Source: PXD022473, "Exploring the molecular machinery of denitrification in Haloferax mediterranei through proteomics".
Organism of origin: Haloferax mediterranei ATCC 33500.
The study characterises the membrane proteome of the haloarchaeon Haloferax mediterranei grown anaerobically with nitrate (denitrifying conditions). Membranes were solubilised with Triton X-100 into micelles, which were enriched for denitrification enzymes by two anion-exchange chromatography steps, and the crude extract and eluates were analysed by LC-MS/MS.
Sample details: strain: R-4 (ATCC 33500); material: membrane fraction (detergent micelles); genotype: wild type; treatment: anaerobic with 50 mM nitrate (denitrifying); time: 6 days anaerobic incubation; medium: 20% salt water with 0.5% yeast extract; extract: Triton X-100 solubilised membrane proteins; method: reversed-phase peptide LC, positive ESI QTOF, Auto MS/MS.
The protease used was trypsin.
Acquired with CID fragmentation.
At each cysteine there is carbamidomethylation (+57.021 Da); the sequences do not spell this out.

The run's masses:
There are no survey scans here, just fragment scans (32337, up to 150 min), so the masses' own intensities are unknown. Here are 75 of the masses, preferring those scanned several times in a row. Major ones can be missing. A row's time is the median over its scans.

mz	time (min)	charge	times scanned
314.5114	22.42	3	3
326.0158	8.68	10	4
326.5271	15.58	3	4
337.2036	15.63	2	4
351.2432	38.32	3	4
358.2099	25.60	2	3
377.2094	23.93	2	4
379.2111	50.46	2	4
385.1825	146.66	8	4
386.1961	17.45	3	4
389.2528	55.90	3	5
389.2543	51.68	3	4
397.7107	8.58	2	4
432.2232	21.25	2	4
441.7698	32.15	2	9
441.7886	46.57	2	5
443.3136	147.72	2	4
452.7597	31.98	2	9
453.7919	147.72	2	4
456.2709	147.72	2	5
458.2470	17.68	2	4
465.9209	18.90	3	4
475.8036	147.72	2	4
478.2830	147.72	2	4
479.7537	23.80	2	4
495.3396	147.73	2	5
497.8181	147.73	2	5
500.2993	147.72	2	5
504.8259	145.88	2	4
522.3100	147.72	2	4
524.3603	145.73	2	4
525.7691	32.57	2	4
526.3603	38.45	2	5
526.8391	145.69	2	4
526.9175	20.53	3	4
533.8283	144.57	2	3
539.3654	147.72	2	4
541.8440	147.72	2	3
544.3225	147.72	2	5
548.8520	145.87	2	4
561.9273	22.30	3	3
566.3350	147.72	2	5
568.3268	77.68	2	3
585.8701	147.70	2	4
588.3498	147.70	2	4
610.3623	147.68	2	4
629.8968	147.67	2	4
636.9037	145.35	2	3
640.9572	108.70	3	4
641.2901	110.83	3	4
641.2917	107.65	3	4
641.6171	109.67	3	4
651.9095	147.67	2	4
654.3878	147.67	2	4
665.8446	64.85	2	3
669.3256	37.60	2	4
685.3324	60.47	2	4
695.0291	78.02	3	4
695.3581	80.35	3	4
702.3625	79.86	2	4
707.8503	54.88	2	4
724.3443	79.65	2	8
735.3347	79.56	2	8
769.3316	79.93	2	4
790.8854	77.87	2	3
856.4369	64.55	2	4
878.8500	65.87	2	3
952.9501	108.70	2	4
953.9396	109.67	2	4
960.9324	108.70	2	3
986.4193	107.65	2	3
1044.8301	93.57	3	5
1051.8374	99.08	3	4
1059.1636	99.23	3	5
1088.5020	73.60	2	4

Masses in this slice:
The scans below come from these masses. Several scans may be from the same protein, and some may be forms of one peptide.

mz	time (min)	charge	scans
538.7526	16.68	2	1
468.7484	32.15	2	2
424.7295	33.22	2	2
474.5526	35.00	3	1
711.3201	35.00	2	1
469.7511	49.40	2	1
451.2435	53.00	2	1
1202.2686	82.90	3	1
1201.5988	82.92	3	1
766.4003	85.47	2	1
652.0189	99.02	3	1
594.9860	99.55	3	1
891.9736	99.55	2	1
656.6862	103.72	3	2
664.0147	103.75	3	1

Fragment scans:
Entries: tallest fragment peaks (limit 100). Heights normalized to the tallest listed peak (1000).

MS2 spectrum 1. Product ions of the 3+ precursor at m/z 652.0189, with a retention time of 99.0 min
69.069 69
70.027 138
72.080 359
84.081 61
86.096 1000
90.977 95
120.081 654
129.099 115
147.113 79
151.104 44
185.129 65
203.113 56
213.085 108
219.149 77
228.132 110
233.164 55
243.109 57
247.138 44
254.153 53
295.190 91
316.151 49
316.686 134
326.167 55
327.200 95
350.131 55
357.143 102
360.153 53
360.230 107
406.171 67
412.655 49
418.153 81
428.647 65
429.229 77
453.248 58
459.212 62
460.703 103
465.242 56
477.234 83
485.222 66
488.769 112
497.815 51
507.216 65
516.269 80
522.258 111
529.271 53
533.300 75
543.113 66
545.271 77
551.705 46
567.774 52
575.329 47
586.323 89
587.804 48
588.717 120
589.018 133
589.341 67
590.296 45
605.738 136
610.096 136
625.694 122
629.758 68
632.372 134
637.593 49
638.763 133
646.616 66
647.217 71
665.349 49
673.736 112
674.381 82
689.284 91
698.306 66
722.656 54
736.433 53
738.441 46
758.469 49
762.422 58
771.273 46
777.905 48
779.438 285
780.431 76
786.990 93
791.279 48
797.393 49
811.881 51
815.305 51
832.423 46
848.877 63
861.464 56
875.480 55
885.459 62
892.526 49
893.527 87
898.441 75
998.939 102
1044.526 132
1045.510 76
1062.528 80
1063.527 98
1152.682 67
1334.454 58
Identified fragments:
* 72.080 = Imm-V
* 84.081 = Imm-K-NH3
* 86.096 = Imm-L/I
* 120.081 = Imm-F
* 147.113 = y1
* 185.129 = b2
* 316.686 = y5++
* 360.230 = int(IFV)
* 406.171 = int(NQY)
* 516.269 = y4-NH3
* 533.300 = y4
* 586.323 = int(PDLFI)
* 590.296 = b5
* 632.372 = y5
* 674.381 = y11-NH3++
* 762.422 = y6-NH3
* 779.438 = y6
* 885.459 = y14++
* 892.526 = y7
* 898.441 = b8-NH3
* 1044.526 = b9-H2O
* 1045.510 = b9-NH3
* 1062.528 = b9
* 1063.527 = b9 iso1
* 1152.682 = y9
Best candidate: IANQYPDLFIFVQSK[Carbamyl]K - more likely than not, 80%; else IANQYPDLFIFVQSKK[Carbamyl] - less likely, 10%
Localization is not certain.
From: ABC transporter substrate-binding protein (BM92_19575, M0IQ54)

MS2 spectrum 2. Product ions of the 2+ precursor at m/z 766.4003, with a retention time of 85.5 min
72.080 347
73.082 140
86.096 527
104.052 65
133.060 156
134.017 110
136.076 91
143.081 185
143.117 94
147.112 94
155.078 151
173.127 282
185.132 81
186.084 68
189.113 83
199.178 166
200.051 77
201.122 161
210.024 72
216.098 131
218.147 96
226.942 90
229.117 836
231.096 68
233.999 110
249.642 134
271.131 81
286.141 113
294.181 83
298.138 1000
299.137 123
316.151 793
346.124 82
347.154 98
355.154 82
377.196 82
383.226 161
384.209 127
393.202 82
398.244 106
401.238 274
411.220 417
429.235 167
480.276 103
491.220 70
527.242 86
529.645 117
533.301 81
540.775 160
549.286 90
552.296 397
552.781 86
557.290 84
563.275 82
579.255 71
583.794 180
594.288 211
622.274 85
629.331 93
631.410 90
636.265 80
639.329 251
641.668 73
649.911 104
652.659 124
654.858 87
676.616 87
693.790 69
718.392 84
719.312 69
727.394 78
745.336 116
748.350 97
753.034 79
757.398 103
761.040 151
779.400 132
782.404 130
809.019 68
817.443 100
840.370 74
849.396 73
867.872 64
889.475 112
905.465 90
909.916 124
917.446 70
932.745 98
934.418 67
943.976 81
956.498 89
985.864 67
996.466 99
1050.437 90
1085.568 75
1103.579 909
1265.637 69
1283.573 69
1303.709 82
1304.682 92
Identified fragments:
* 72.080 = Imm-V
* 86.096 = Imm-L/I
* 136.076 = Imm-Y
* 147.112 = y1
* 201.122 = a2
* 229.117 = b2
* 294.181 = y2
* 298.138 = b3-H2O
* 316.151 = b3
* 401.238 = a4
* 411.220 = b4-H2O
* 429.235 = b4
* 552.296 = y9++
* 757.398 = precursor-H2O++
* 905.465 = y7
* 1085.568 = y9-H2O
* 1103.579 = y9
* 1303.709 = y11
Best candidate: VESIPTVTTFYFK - highly likely, 90%
From: ABC transporter substrate-binding protein (BM92_19575, M0IQ54)

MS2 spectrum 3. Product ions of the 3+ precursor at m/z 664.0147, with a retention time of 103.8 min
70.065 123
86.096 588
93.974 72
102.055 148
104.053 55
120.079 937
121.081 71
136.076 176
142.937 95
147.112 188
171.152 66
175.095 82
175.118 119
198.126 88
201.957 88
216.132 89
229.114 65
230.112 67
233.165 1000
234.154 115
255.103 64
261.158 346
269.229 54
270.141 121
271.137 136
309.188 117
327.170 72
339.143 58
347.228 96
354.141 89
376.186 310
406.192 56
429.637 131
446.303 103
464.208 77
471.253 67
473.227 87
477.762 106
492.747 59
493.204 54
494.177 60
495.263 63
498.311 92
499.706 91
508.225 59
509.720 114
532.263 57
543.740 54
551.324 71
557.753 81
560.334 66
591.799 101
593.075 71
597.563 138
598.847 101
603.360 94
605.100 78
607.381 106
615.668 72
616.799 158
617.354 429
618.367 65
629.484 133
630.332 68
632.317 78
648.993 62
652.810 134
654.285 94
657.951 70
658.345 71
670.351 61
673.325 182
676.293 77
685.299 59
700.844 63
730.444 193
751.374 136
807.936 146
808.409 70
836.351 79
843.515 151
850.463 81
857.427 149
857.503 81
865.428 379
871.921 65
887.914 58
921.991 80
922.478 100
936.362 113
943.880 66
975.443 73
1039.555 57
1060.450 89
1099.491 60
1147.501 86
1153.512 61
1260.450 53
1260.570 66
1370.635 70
Identified fragments: nothing assigned
Best candidate: no confident match

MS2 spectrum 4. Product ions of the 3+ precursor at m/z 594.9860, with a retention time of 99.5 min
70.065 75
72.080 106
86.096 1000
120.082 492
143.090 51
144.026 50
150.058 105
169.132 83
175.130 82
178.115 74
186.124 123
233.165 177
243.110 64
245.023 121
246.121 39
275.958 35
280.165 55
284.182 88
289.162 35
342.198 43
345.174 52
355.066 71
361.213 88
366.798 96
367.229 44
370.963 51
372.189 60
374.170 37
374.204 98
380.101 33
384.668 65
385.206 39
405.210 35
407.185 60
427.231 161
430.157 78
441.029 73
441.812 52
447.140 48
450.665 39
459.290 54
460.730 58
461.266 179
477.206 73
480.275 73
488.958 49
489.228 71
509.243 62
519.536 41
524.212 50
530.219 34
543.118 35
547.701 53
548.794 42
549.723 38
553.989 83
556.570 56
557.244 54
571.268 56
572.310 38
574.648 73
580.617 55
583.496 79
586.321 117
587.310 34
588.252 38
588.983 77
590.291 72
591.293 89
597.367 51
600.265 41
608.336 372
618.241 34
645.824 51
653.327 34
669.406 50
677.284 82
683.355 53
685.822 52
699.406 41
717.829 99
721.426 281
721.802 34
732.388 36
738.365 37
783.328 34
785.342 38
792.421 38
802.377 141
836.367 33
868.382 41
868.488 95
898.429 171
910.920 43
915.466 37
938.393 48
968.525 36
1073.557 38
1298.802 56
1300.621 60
Identified fragments:
* 70.065 = Imm-P
* 72.080 = Imm-V
* 86.096 = Imm-L/I
* 120.082 = Imm-F
* 243.110 = int(NQ)
* 345.174 = y3-NH3
* 361.213 = y6++
* 427.231 = b4
* 461.266 = y4
* 477.206 = int(ANQY)
* 586.321 = int(PDLFI)
* 588.983 = precursor-H2O+++
* 590.291 = b5
* 608.336 = y5
* 721.426 = y6
* 785.342 = b7-NH3
* 802.377 = b7
* 868.488 = y7
* 898.429 = b8-NH3
* 915.466 = b8
Best candidate: IANQYPDLFIFVQSK - almost certain, 99%
From: ABC transporter substrate-binding protein (BM92_19575, M0IQ54)

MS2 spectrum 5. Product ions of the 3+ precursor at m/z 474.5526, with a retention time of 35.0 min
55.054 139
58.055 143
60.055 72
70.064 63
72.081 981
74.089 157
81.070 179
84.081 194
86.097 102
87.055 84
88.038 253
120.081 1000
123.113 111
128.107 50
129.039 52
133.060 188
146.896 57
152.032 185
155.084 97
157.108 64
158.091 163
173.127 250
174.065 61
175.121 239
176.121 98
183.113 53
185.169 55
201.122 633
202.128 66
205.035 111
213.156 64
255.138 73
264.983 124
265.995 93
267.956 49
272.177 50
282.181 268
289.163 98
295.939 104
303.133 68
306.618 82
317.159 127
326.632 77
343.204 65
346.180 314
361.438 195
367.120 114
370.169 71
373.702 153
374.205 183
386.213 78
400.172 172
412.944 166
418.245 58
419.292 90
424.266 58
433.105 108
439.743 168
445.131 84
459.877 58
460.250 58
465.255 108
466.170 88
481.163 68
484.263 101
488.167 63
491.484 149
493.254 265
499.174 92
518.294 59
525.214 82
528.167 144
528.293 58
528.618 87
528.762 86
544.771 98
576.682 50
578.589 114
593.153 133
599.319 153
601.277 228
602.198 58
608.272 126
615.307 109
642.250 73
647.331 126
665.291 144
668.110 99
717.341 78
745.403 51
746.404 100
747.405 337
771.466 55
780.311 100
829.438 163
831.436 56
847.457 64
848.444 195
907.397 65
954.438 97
Identified fragments:
* 72.081 = Imm-V
* 86.097 = Imm-L/I
* 87.055 = Imm-N
* 88.038 = Imm-D
* 120.081 = Imm-F
* 157.108 = y1-H2O
* 158.091 = y1-NH3
* 175.121 = y1
* 213.156 = b2
* 289.163 = y2
* 346.180 = y3
* 493.254 = y4
* 608.272 = y5
* 665.291 = y6
* 780.311 = y7
Best candidate: VLDNAEDGDFGNR - highly likely, 90%
From: ABC transporter substrate-binding protein (BM92_19575, M0IQ54)

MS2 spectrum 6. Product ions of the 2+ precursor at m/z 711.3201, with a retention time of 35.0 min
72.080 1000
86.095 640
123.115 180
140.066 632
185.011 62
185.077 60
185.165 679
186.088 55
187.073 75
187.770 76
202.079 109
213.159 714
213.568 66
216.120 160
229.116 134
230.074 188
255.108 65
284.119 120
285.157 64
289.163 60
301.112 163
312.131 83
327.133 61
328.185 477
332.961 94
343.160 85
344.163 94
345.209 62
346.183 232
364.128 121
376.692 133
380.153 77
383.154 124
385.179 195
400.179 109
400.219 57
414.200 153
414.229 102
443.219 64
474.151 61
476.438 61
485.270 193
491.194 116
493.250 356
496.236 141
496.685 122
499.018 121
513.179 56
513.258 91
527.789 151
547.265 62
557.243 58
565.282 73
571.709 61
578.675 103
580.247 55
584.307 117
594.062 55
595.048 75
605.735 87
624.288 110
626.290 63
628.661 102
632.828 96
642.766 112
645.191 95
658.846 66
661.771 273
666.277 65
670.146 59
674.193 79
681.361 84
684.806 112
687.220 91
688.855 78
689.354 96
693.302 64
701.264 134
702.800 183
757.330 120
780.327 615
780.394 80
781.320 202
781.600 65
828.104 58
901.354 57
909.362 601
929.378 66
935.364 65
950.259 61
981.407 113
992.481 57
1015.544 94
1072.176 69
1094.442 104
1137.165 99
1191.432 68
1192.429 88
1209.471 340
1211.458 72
Same neutral mass as scan 5, at another charge and at about the same time. Shared peaks include scan 5's b2, y2, y3, y4 and y7.
Identified fragments:
* 72.080 = Imm-V
* 86.095 = Imm-L/I
* 185.165 = a2
* 186.088 = int(NA)
* 213.159 = b2
* 229.116 = int(LD)
* 230.074 = int(DN)
* 289.163 = y2
* 301.112 = int(DNA)
* 328.185 = b3
* 343.160 = int(LDN)
* 346.183 = y3
* 485.270 = a5
* 493.250 = y4
* 496.236 = b5-NH3
* 513.258 = b5
* 624.288 = b6-H2O
* 661.771 = y12++
* 702.800 = precursor-NH3++
* 757.330 = b7
* 780.327 = y7
* 909.362 = y8
* 929.378 = b9
* 1094.442 = y10
* 1192.429 = y11-NH3
* 1209.471 = y11
Best candidate: VLDNAEDGDFGNR - almost certain, 99%
From: ABC transporter substrate-binding protein (BM92_19575, M0IQ54)

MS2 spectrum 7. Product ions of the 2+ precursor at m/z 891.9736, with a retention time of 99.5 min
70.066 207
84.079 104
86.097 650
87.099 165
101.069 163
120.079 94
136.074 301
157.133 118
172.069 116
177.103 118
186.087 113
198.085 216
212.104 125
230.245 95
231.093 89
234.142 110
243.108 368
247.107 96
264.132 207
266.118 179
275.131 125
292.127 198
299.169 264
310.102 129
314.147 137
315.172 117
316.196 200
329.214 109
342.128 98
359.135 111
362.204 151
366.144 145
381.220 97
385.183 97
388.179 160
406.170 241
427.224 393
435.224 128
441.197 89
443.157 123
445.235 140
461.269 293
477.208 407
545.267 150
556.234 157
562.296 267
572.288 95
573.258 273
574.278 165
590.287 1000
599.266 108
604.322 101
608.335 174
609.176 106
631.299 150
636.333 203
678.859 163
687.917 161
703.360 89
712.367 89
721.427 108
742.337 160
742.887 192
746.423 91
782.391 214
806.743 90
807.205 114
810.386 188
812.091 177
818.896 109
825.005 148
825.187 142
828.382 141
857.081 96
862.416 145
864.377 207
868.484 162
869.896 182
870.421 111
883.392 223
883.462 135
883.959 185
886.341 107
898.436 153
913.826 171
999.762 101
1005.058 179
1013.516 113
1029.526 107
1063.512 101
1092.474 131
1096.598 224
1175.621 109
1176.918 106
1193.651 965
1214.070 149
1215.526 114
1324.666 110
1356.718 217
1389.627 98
Same neutral mass as scan 4, at another charge and at about the same time. The peaks in common include scan 4's b4, b5, y4, y5, y6 and y7.
Identified fragments:
* 70.066 = Imm-P
* 84.079 = Imm-K-NH3
* 86.097 = Imm-L/I
* 101.069 = Imm-Q
* 120.079 = Imm-F
* 136.074 = Imm-Y
* 157.133 = a2
* 234.142 = y2
* 299.169 = b3
* 314.147 = int(ANQ)
* 362.204 = y3
* 406.170 = int(NQY)
* 427.224 = b4
* 461.269 = y4
* 477.208 = int(ANQY)
* 562.296 = a5
* 572.288 = b5-H2O
* 573.258 = b5-NH3
* 590.287 = b5
* 608.335 = y5
* 678.859 = y11++
* 721.427 = y6
* 742.887 = y12++
* 868.484 = y7
* 883.462 = precursor-NH3++
* 883.959 = precursor-NH3++ iso1
* 898.436 = b8-NH3
* 1096.598 = y9
* 1175.621 = b10
* 1193.651 = y10
* 1356.718 = y11
Best candidate: IANQYPDLFIFVQSK - almost certain, 99%
From: ABC transporter substrate-binding protein (BM92_19575, M0IQ54)

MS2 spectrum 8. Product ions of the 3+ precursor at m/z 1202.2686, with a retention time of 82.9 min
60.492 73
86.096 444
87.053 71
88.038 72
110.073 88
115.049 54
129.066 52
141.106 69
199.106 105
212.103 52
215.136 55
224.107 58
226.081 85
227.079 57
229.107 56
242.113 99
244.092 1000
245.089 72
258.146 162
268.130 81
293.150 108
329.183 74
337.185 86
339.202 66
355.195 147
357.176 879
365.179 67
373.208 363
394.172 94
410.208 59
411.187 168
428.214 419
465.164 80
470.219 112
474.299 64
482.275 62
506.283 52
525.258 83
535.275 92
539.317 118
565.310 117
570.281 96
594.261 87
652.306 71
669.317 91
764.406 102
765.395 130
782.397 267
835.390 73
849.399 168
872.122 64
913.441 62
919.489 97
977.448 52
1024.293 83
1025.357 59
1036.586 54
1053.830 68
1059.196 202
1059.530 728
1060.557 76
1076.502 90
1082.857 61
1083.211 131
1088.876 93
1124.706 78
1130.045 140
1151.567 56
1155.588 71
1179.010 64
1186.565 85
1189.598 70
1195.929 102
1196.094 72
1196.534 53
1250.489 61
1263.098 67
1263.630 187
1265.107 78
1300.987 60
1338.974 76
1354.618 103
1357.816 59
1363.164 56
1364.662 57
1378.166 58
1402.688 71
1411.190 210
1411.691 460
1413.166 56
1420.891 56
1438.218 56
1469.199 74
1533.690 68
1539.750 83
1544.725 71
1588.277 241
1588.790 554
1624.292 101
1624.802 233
Identified fragments:
* 86.096 = Imm-L/I
* 88.038 = Imm-D
* 110.073 = Imm-H
* 199.106 = int(PT)
* 226.081 = b2-H2O
* 242.113 = int(PGS)
* 244.092 = b2
* 258.146 = y2-H2O
* 329.183 = a3
* 339.202 = int(IAPG)
* 355.195 = y3-H2O
* 357.176 = b3
* 373.208 = y3
* 410.208 = b4-H2O
* 411.187 = b4-NH3
* 428.214 = b4
* 470.219 = y4-H2O
* 525.258 = b5
* 652.306 = b7-NH3
* 669.317 = b7
* 764.406 = b8-H2O
* 782.397 = b8
* 835.390 = y14++
* 849.399 = y7
* 913.441 = y16++
* 977.448 = y8
* 1060.557 = b11-H2O
* 1189.598 = y10
* 1195.929 = precursor-NH3+++
* 1263.098 = y23++
* 1402.688 = y26-NH3++
* 1411.190 = y26++
* 1411.691 = y26++ iso1
* 1539.750 = y29++
* 1588.277 = y30++
* 1588.790 = y30++ iso1
Best candidate: NEIAPGSLPAQGPLPTSFGVHNDNIVQPTYDPEK isolated at M+2 - more likely than not, 80%; else NEIAPGSLPAQGPLPTSFGVHNDN[Deamidated]IVQPTYDPEK isolated at M+1 - less likely, 5%
The extra dalton could be deamidation or an isotope peak.
From: ABC transporter substrate-binding protein (BM92_19575, M0IQ54)

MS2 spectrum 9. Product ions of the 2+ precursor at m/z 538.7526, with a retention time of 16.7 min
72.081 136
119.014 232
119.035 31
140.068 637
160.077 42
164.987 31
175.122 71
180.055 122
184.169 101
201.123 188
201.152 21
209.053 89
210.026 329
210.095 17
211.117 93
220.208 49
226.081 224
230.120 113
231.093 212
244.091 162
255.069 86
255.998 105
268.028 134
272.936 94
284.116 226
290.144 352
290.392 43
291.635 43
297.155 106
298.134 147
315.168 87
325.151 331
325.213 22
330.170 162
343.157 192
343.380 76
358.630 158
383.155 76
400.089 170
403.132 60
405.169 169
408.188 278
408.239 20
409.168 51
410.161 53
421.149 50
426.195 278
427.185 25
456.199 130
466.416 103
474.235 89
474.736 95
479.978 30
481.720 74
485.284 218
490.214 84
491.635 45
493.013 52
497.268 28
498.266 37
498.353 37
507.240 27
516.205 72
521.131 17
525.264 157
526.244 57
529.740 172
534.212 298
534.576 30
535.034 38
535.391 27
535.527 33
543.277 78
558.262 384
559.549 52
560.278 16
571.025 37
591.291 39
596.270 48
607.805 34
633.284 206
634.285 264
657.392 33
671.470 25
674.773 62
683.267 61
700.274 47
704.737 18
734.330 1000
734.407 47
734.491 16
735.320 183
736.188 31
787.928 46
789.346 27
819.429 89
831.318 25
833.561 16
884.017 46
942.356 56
Identified fragments:
* 72.081 = Imm-V
* 175.122 = y1
* 226.081 = b2-H2O
* 244.091 = b2
* 290.144 = y2
* 315.168 = a3
* 325.151 = b3-H2O
* 343.157 = b3
* 405.169 = y3
* 408.188 = y7-H2O++
* 426.195 = b4-H2O
* 427.185 = b4-NH3
* 516.205 = y4-H2O
* 525.264 = b5-H2O
* 526.244 = b5-NH3
* 529.740 = precursor-H2O++
* 534.212 = y4
* 543.277 = b5
* 633.284 = y5
* 734.330 = y6
Best candidate: ENVTVEDDR - highly likely, 90%
From: ABC transporter substrate-binding protein (BM92_19575, M0IQ54)

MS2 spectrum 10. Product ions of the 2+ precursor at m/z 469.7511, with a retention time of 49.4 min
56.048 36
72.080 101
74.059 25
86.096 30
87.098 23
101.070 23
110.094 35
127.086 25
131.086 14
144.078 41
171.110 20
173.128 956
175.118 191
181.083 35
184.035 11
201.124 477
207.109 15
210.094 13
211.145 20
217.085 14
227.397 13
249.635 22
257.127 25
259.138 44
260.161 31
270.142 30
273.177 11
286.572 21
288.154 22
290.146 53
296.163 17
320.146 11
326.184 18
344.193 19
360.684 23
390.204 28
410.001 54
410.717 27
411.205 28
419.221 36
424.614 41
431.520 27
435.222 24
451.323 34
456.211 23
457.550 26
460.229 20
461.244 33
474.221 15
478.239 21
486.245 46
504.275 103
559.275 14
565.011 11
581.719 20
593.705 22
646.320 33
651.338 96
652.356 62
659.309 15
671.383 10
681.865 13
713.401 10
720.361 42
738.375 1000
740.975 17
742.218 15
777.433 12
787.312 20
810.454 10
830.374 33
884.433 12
Identified fragments:
* 72.080 = Imm-V
* 74.059 = a1
* 86.096 = Imm-L/I
* 173.128 = a2
* 175.118 = y1
* 201.124 = b2
* 260.161 = a3
* 270.142 = b3-H2O
* 288.154 = b3
* 290.146 = y2
* 360.684 = y6-H2O++
* 419.221 = y7++
* 435.222 = b4
* 504.275 = y4
* 651.338 = y5
* 720.361 = y6-H2O
* 738.375 = y6
Best candidate: TVSFTLDR - almost certain, 99%
From: ABC transporter substrate-binding protein (BM92_19575, M0IQ54)

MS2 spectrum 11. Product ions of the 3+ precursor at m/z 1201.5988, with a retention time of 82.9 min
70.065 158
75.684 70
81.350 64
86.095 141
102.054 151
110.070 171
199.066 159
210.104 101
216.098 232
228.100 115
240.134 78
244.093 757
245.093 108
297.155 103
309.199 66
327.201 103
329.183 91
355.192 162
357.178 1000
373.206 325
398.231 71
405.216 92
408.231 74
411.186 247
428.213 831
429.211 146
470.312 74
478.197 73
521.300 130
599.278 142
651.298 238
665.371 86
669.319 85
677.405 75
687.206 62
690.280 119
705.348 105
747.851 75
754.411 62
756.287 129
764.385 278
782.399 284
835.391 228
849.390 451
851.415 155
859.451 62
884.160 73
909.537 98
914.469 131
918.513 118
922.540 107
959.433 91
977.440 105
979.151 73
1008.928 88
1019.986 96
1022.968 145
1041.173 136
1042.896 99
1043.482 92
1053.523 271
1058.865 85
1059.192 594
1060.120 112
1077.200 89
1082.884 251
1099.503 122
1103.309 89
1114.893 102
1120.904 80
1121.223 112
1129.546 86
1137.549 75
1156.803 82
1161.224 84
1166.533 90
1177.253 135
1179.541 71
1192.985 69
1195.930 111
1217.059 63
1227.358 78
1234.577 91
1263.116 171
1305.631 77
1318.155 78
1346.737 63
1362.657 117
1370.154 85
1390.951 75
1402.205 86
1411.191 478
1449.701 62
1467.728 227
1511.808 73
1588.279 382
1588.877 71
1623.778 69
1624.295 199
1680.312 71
Identified fragments:
* 70.065 = Imm-P
* 86.095 = Imm-L/I
* 102.054 = Imm-E
* 110.070 = Imm-H
* 216.098 = a2
* 244.093 = b2
* 297.155 = int(PAQ)
* 327.201 = int(NIV)
* 329.183 = a3
* 355.192 = y3-H2O
* 357.178 = b3
* 373.206 = y3
* 411.186 = b4-NH3
* 428.213 = b4
* 651.298 = y5
* 669.319 = b7
* 754.411 = a8
* 764.385 = b8-H2O
* 782.399 = b8
* 835.391 = y14++
* 849.390 = y7
* 959.433 = y8-H2O
* 977.440 = y8
* 1129.546 = y20++
* 1195.930 = precursor-NH3+++
* 1263.116 = y23++
* 1318.155 = y24-H2O++
* 1362.657 = y25++
* 1402.205 = y26-H2O++
* 1411.191 = y26++
* 1467.728 = y27++
* 1588.279 = y30++
* 1623.778 = y31++
Best candidate: NEIAPGSLPAQGPLPTSFGVHNDNIVQPTYDPEK - highly likely, 90%
From: ABC transporter substrate-binding protein (BM92_19575, M0IQ54)

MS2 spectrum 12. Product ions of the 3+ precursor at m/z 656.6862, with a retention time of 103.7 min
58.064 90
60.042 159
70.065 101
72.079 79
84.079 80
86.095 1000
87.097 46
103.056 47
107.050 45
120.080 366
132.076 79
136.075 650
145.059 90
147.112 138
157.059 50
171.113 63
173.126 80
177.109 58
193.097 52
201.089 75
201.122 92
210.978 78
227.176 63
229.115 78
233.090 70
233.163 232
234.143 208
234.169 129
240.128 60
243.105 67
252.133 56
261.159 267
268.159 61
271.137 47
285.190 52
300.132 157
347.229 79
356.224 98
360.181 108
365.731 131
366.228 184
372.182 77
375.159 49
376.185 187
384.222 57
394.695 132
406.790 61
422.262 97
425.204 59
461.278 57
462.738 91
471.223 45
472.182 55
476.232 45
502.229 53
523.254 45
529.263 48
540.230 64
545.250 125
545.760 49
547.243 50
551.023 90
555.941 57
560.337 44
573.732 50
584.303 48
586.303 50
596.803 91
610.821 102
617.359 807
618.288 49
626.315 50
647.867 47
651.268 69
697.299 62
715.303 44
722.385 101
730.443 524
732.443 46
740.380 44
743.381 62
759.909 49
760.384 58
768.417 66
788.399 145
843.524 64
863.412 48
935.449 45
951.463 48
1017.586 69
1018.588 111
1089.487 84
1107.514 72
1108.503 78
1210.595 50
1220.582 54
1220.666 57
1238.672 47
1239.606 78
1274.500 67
Identified fragments:
* 72.079 = Imm-V
* 84.079 = Imm-K-NH3
* 86.095 = Imm-L/I
* 87.097 = Imm-L/I iso1
* 120.080 = Imm-F
* 136.075 = Imm-Y
* 147.112 = y1
* 171.113 = int(LG)
* 173.126 = int(SL-CO)
* 201.122 = int(SL)
* 227.176 = int(LL)
* 229.115 = int(LD)
* 233.163 = a2
* 234.143 = y2
* 243.105 = int(NQ)
* 261.159 = b2
* 271.137 = int(GNV)
* 347.229 = y3
* 365.731 = y7++
* 376.185 = b3
* 384.222 = int(LGNV)
* 422.262 = y8++
* 560.337 = y5
* 610.821 = y12-NH3++
* 617.359 = y6
* 730.443 = y7
* 740.380 = y14++
* 788.399 = b7
* 843.524 = y8
* 951.463 = b8
* 1017.586 = y10
* 1107.514 = b10-H2O
* 1108.503 = b10-NH3
* 1220.582 = b11-H2O
* 1220.666 = y12-NH3
Best candidate: FLDINQGYSSLLGNVLSK - almost certain, 99%
From: ABC transporter substrate-binding protein (BM92_19575, M0IQ54)

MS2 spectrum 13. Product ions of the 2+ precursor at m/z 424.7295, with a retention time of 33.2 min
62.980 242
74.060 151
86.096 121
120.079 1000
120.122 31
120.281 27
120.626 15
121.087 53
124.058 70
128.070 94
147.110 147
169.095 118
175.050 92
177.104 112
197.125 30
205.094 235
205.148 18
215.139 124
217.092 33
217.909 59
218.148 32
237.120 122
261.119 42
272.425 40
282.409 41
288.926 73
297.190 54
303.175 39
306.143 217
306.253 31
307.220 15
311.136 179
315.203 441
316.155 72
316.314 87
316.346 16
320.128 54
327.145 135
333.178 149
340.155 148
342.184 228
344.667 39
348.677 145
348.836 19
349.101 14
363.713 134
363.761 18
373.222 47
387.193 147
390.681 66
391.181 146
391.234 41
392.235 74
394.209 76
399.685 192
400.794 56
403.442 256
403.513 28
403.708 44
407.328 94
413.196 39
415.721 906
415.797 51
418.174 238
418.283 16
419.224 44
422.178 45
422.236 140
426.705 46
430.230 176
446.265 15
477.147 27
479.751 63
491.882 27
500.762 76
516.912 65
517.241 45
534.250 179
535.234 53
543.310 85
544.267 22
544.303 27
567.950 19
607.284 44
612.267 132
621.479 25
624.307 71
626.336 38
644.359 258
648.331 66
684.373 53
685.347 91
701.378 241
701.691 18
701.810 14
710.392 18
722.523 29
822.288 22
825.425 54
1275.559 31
Identified fragments:
* 74.060 = Imm-T
* 86.096 = Imm-L/I
* 120.079 = Imm-F
* 147.110 = y1
* 169.095 = int(PA)
* 177.104 = a2
* 205.094 = b2
* 215.139 = int(TI)
* 218.148 = y2
* 297.190 = y3-H2O
* 306.143 = b3
* 315.203 = y3
* 342.184 = y7-H2O++
* 391.234 = a4
* 413.196 = y4-NH3
* 415.721 = precursor-H2O++
* 419.224 = b4
* 430.230 = y4
* 534.250 = b5
* 543.310 = y5
* 626.336 = y6-H2O
* 644.359 = y6
* 701.378 = y7
Best candidate: FGTIDPAK - almost certain, 99%
From: ABC transporter substrate-binding protein (BM92_19575, M0IQ54)

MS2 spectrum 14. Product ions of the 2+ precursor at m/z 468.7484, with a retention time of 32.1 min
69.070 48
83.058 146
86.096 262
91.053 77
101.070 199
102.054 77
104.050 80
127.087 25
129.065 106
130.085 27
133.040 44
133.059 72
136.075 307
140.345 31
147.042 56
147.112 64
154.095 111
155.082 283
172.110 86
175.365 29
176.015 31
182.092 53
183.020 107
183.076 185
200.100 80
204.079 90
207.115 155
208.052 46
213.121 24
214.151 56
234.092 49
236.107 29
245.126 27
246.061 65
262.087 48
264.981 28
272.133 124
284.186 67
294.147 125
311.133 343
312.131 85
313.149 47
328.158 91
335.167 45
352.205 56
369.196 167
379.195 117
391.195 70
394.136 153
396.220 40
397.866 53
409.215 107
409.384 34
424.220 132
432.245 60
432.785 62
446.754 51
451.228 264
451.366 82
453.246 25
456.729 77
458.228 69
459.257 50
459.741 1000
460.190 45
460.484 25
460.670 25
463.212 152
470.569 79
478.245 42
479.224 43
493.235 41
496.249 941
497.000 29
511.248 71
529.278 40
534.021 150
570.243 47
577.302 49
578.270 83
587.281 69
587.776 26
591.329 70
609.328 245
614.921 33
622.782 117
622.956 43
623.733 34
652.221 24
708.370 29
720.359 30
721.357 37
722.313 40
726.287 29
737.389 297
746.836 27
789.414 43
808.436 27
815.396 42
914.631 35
Identified fragments:
* 86.096 = Imm-L/I
* 101.070 = a1
* 172.110 = a2
* 182.092 = b2-H2O
* 183.076 = b2-NH3
* 200.100 = b2
* 245.126 = y2-NH3
* 311.133 = b3-NH3
* 328.158 = b3
* 369.196 = y6++
* 409.215 = y3
* 424.220 = b4-NH3
* 459.741 = precursor-H2O++
* 478.245 = y4-H2O
* 479.224 = y4-NH3
* 496.249 = y4
* 511.248 = b5-NH3
* 591.329 = y5-H2O
* 609.328 = y5
* 720.359 = y6-NH3
* 737.389 = y6
* 808.436 = y7
Best candidate: QAQISFSR - almost certain, 99%
From: ABC transporter substrate-binding protein (BM92_19575, M0IQ54)

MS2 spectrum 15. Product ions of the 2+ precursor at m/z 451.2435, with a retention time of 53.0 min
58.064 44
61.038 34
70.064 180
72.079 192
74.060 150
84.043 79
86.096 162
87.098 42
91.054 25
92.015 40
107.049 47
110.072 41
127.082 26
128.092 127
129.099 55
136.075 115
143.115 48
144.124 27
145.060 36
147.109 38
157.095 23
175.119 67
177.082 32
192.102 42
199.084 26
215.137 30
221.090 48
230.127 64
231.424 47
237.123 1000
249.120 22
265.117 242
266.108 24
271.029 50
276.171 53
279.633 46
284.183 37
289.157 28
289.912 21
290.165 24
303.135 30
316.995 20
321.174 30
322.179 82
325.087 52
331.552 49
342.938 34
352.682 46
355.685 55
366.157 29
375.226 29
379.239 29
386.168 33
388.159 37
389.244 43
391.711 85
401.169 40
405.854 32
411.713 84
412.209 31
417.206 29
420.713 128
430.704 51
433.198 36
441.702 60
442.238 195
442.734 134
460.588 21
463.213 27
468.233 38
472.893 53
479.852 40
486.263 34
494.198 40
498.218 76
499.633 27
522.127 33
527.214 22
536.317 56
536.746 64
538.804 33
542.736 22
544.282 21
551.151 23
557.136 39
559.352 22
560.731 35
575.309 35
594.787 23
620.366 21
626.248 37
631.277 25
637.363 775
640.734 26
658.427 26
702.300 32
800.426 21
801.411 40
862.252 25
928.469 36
Identified fragments:
* 74.060 = a1
* 86.096 = Imm-L/I
* 136.075 = Imm-Y
* 175.119 = y1
* 215.137 = int(TL)
* 237.123 = a2
* 249.120 = int(TF)
* 265.117 = b2
* 391.711 = y6-H2O++
* 442.238 = precursor-H2O++
* 536.317 = y4
* 637.363 = y5
* 800.426 = y6
Best candidate: TYTFTLR - almost certain, 98%
From: ABC transporter substrate-binding protein (BM92_19575, M0IQ54)

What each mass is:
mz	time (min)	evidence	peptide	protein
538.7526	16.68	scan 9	ENVTVEDDR	ABC transporter substrate-binding protein (M0IQ54)
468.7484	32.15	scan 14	QAQISFSR	ABC transporter substrate-binding protein (M0IQ54)
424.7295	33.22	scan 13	FGTIDPAK	ABC transporter substrate-binding protein (M0IQ54)
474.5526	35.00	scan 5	VLDNAEDGDFGNR	ABC transporter substrate-binding protein (M0IQ54)
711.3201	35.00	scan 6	VLDNAEDGDFGNR	ABC transporter substrate-binding protein (M0IQ54)
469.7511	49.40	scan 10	TVSFTLDR	ABC transporter substrate-binding protein (M0IQ54)
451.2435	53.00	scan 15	TYTFTLR	ABC transporter substrate-binding protein (M0IQ54)
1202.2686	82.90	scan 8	NEIAPGSLPAQGPLPTSFGVHNDNIVQPTYDPEK isolated at M+2 (uncertain)	ABC transporter substrate-binding protein (M0IQ54)
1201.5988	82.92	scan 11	NEIAPGSLPAQGPLPTSFGVHNDNIVQPTYDPEK	ABC transporter substrate-binding protein (M0IQ54)
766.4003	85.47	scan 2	VESIPTVTTFYFK	ABC transporter substrate-binding protein (M0IQ54)
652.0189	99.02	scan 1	IANQYPDLFIFVQSK[Carbamyl]K (site uncertain)	ABC transporter substrate-binding protein (M0IQ54)
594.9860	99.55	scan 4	IANQYPDLFIFVQSK	ABC transporter substrate-binding protein (M0IQ54)
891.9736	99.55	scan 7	IANQYPDLFIFVQSK	ABC transporter substrate-binding protein (M0IQ54)
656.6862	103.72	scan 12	FLDINQGYSSLLGNVLSK	ABC transporter substrate-binding protein (M0IQ54)
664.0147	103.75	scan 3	unassigned	-

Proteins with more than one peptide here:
- Scans 1, 2, 4, 5, 6, 7, 8, 9, 10, 11, 12, 13, 14 and 15: 11 peptides of ABC transporter substrate-binding protein (BM92_19575, M0IQ54). These scans cover residues 84-91, 133-139, 162-196, 216-228, 254-261, 320-332, 360-393 and 528-543 of its 571 residues.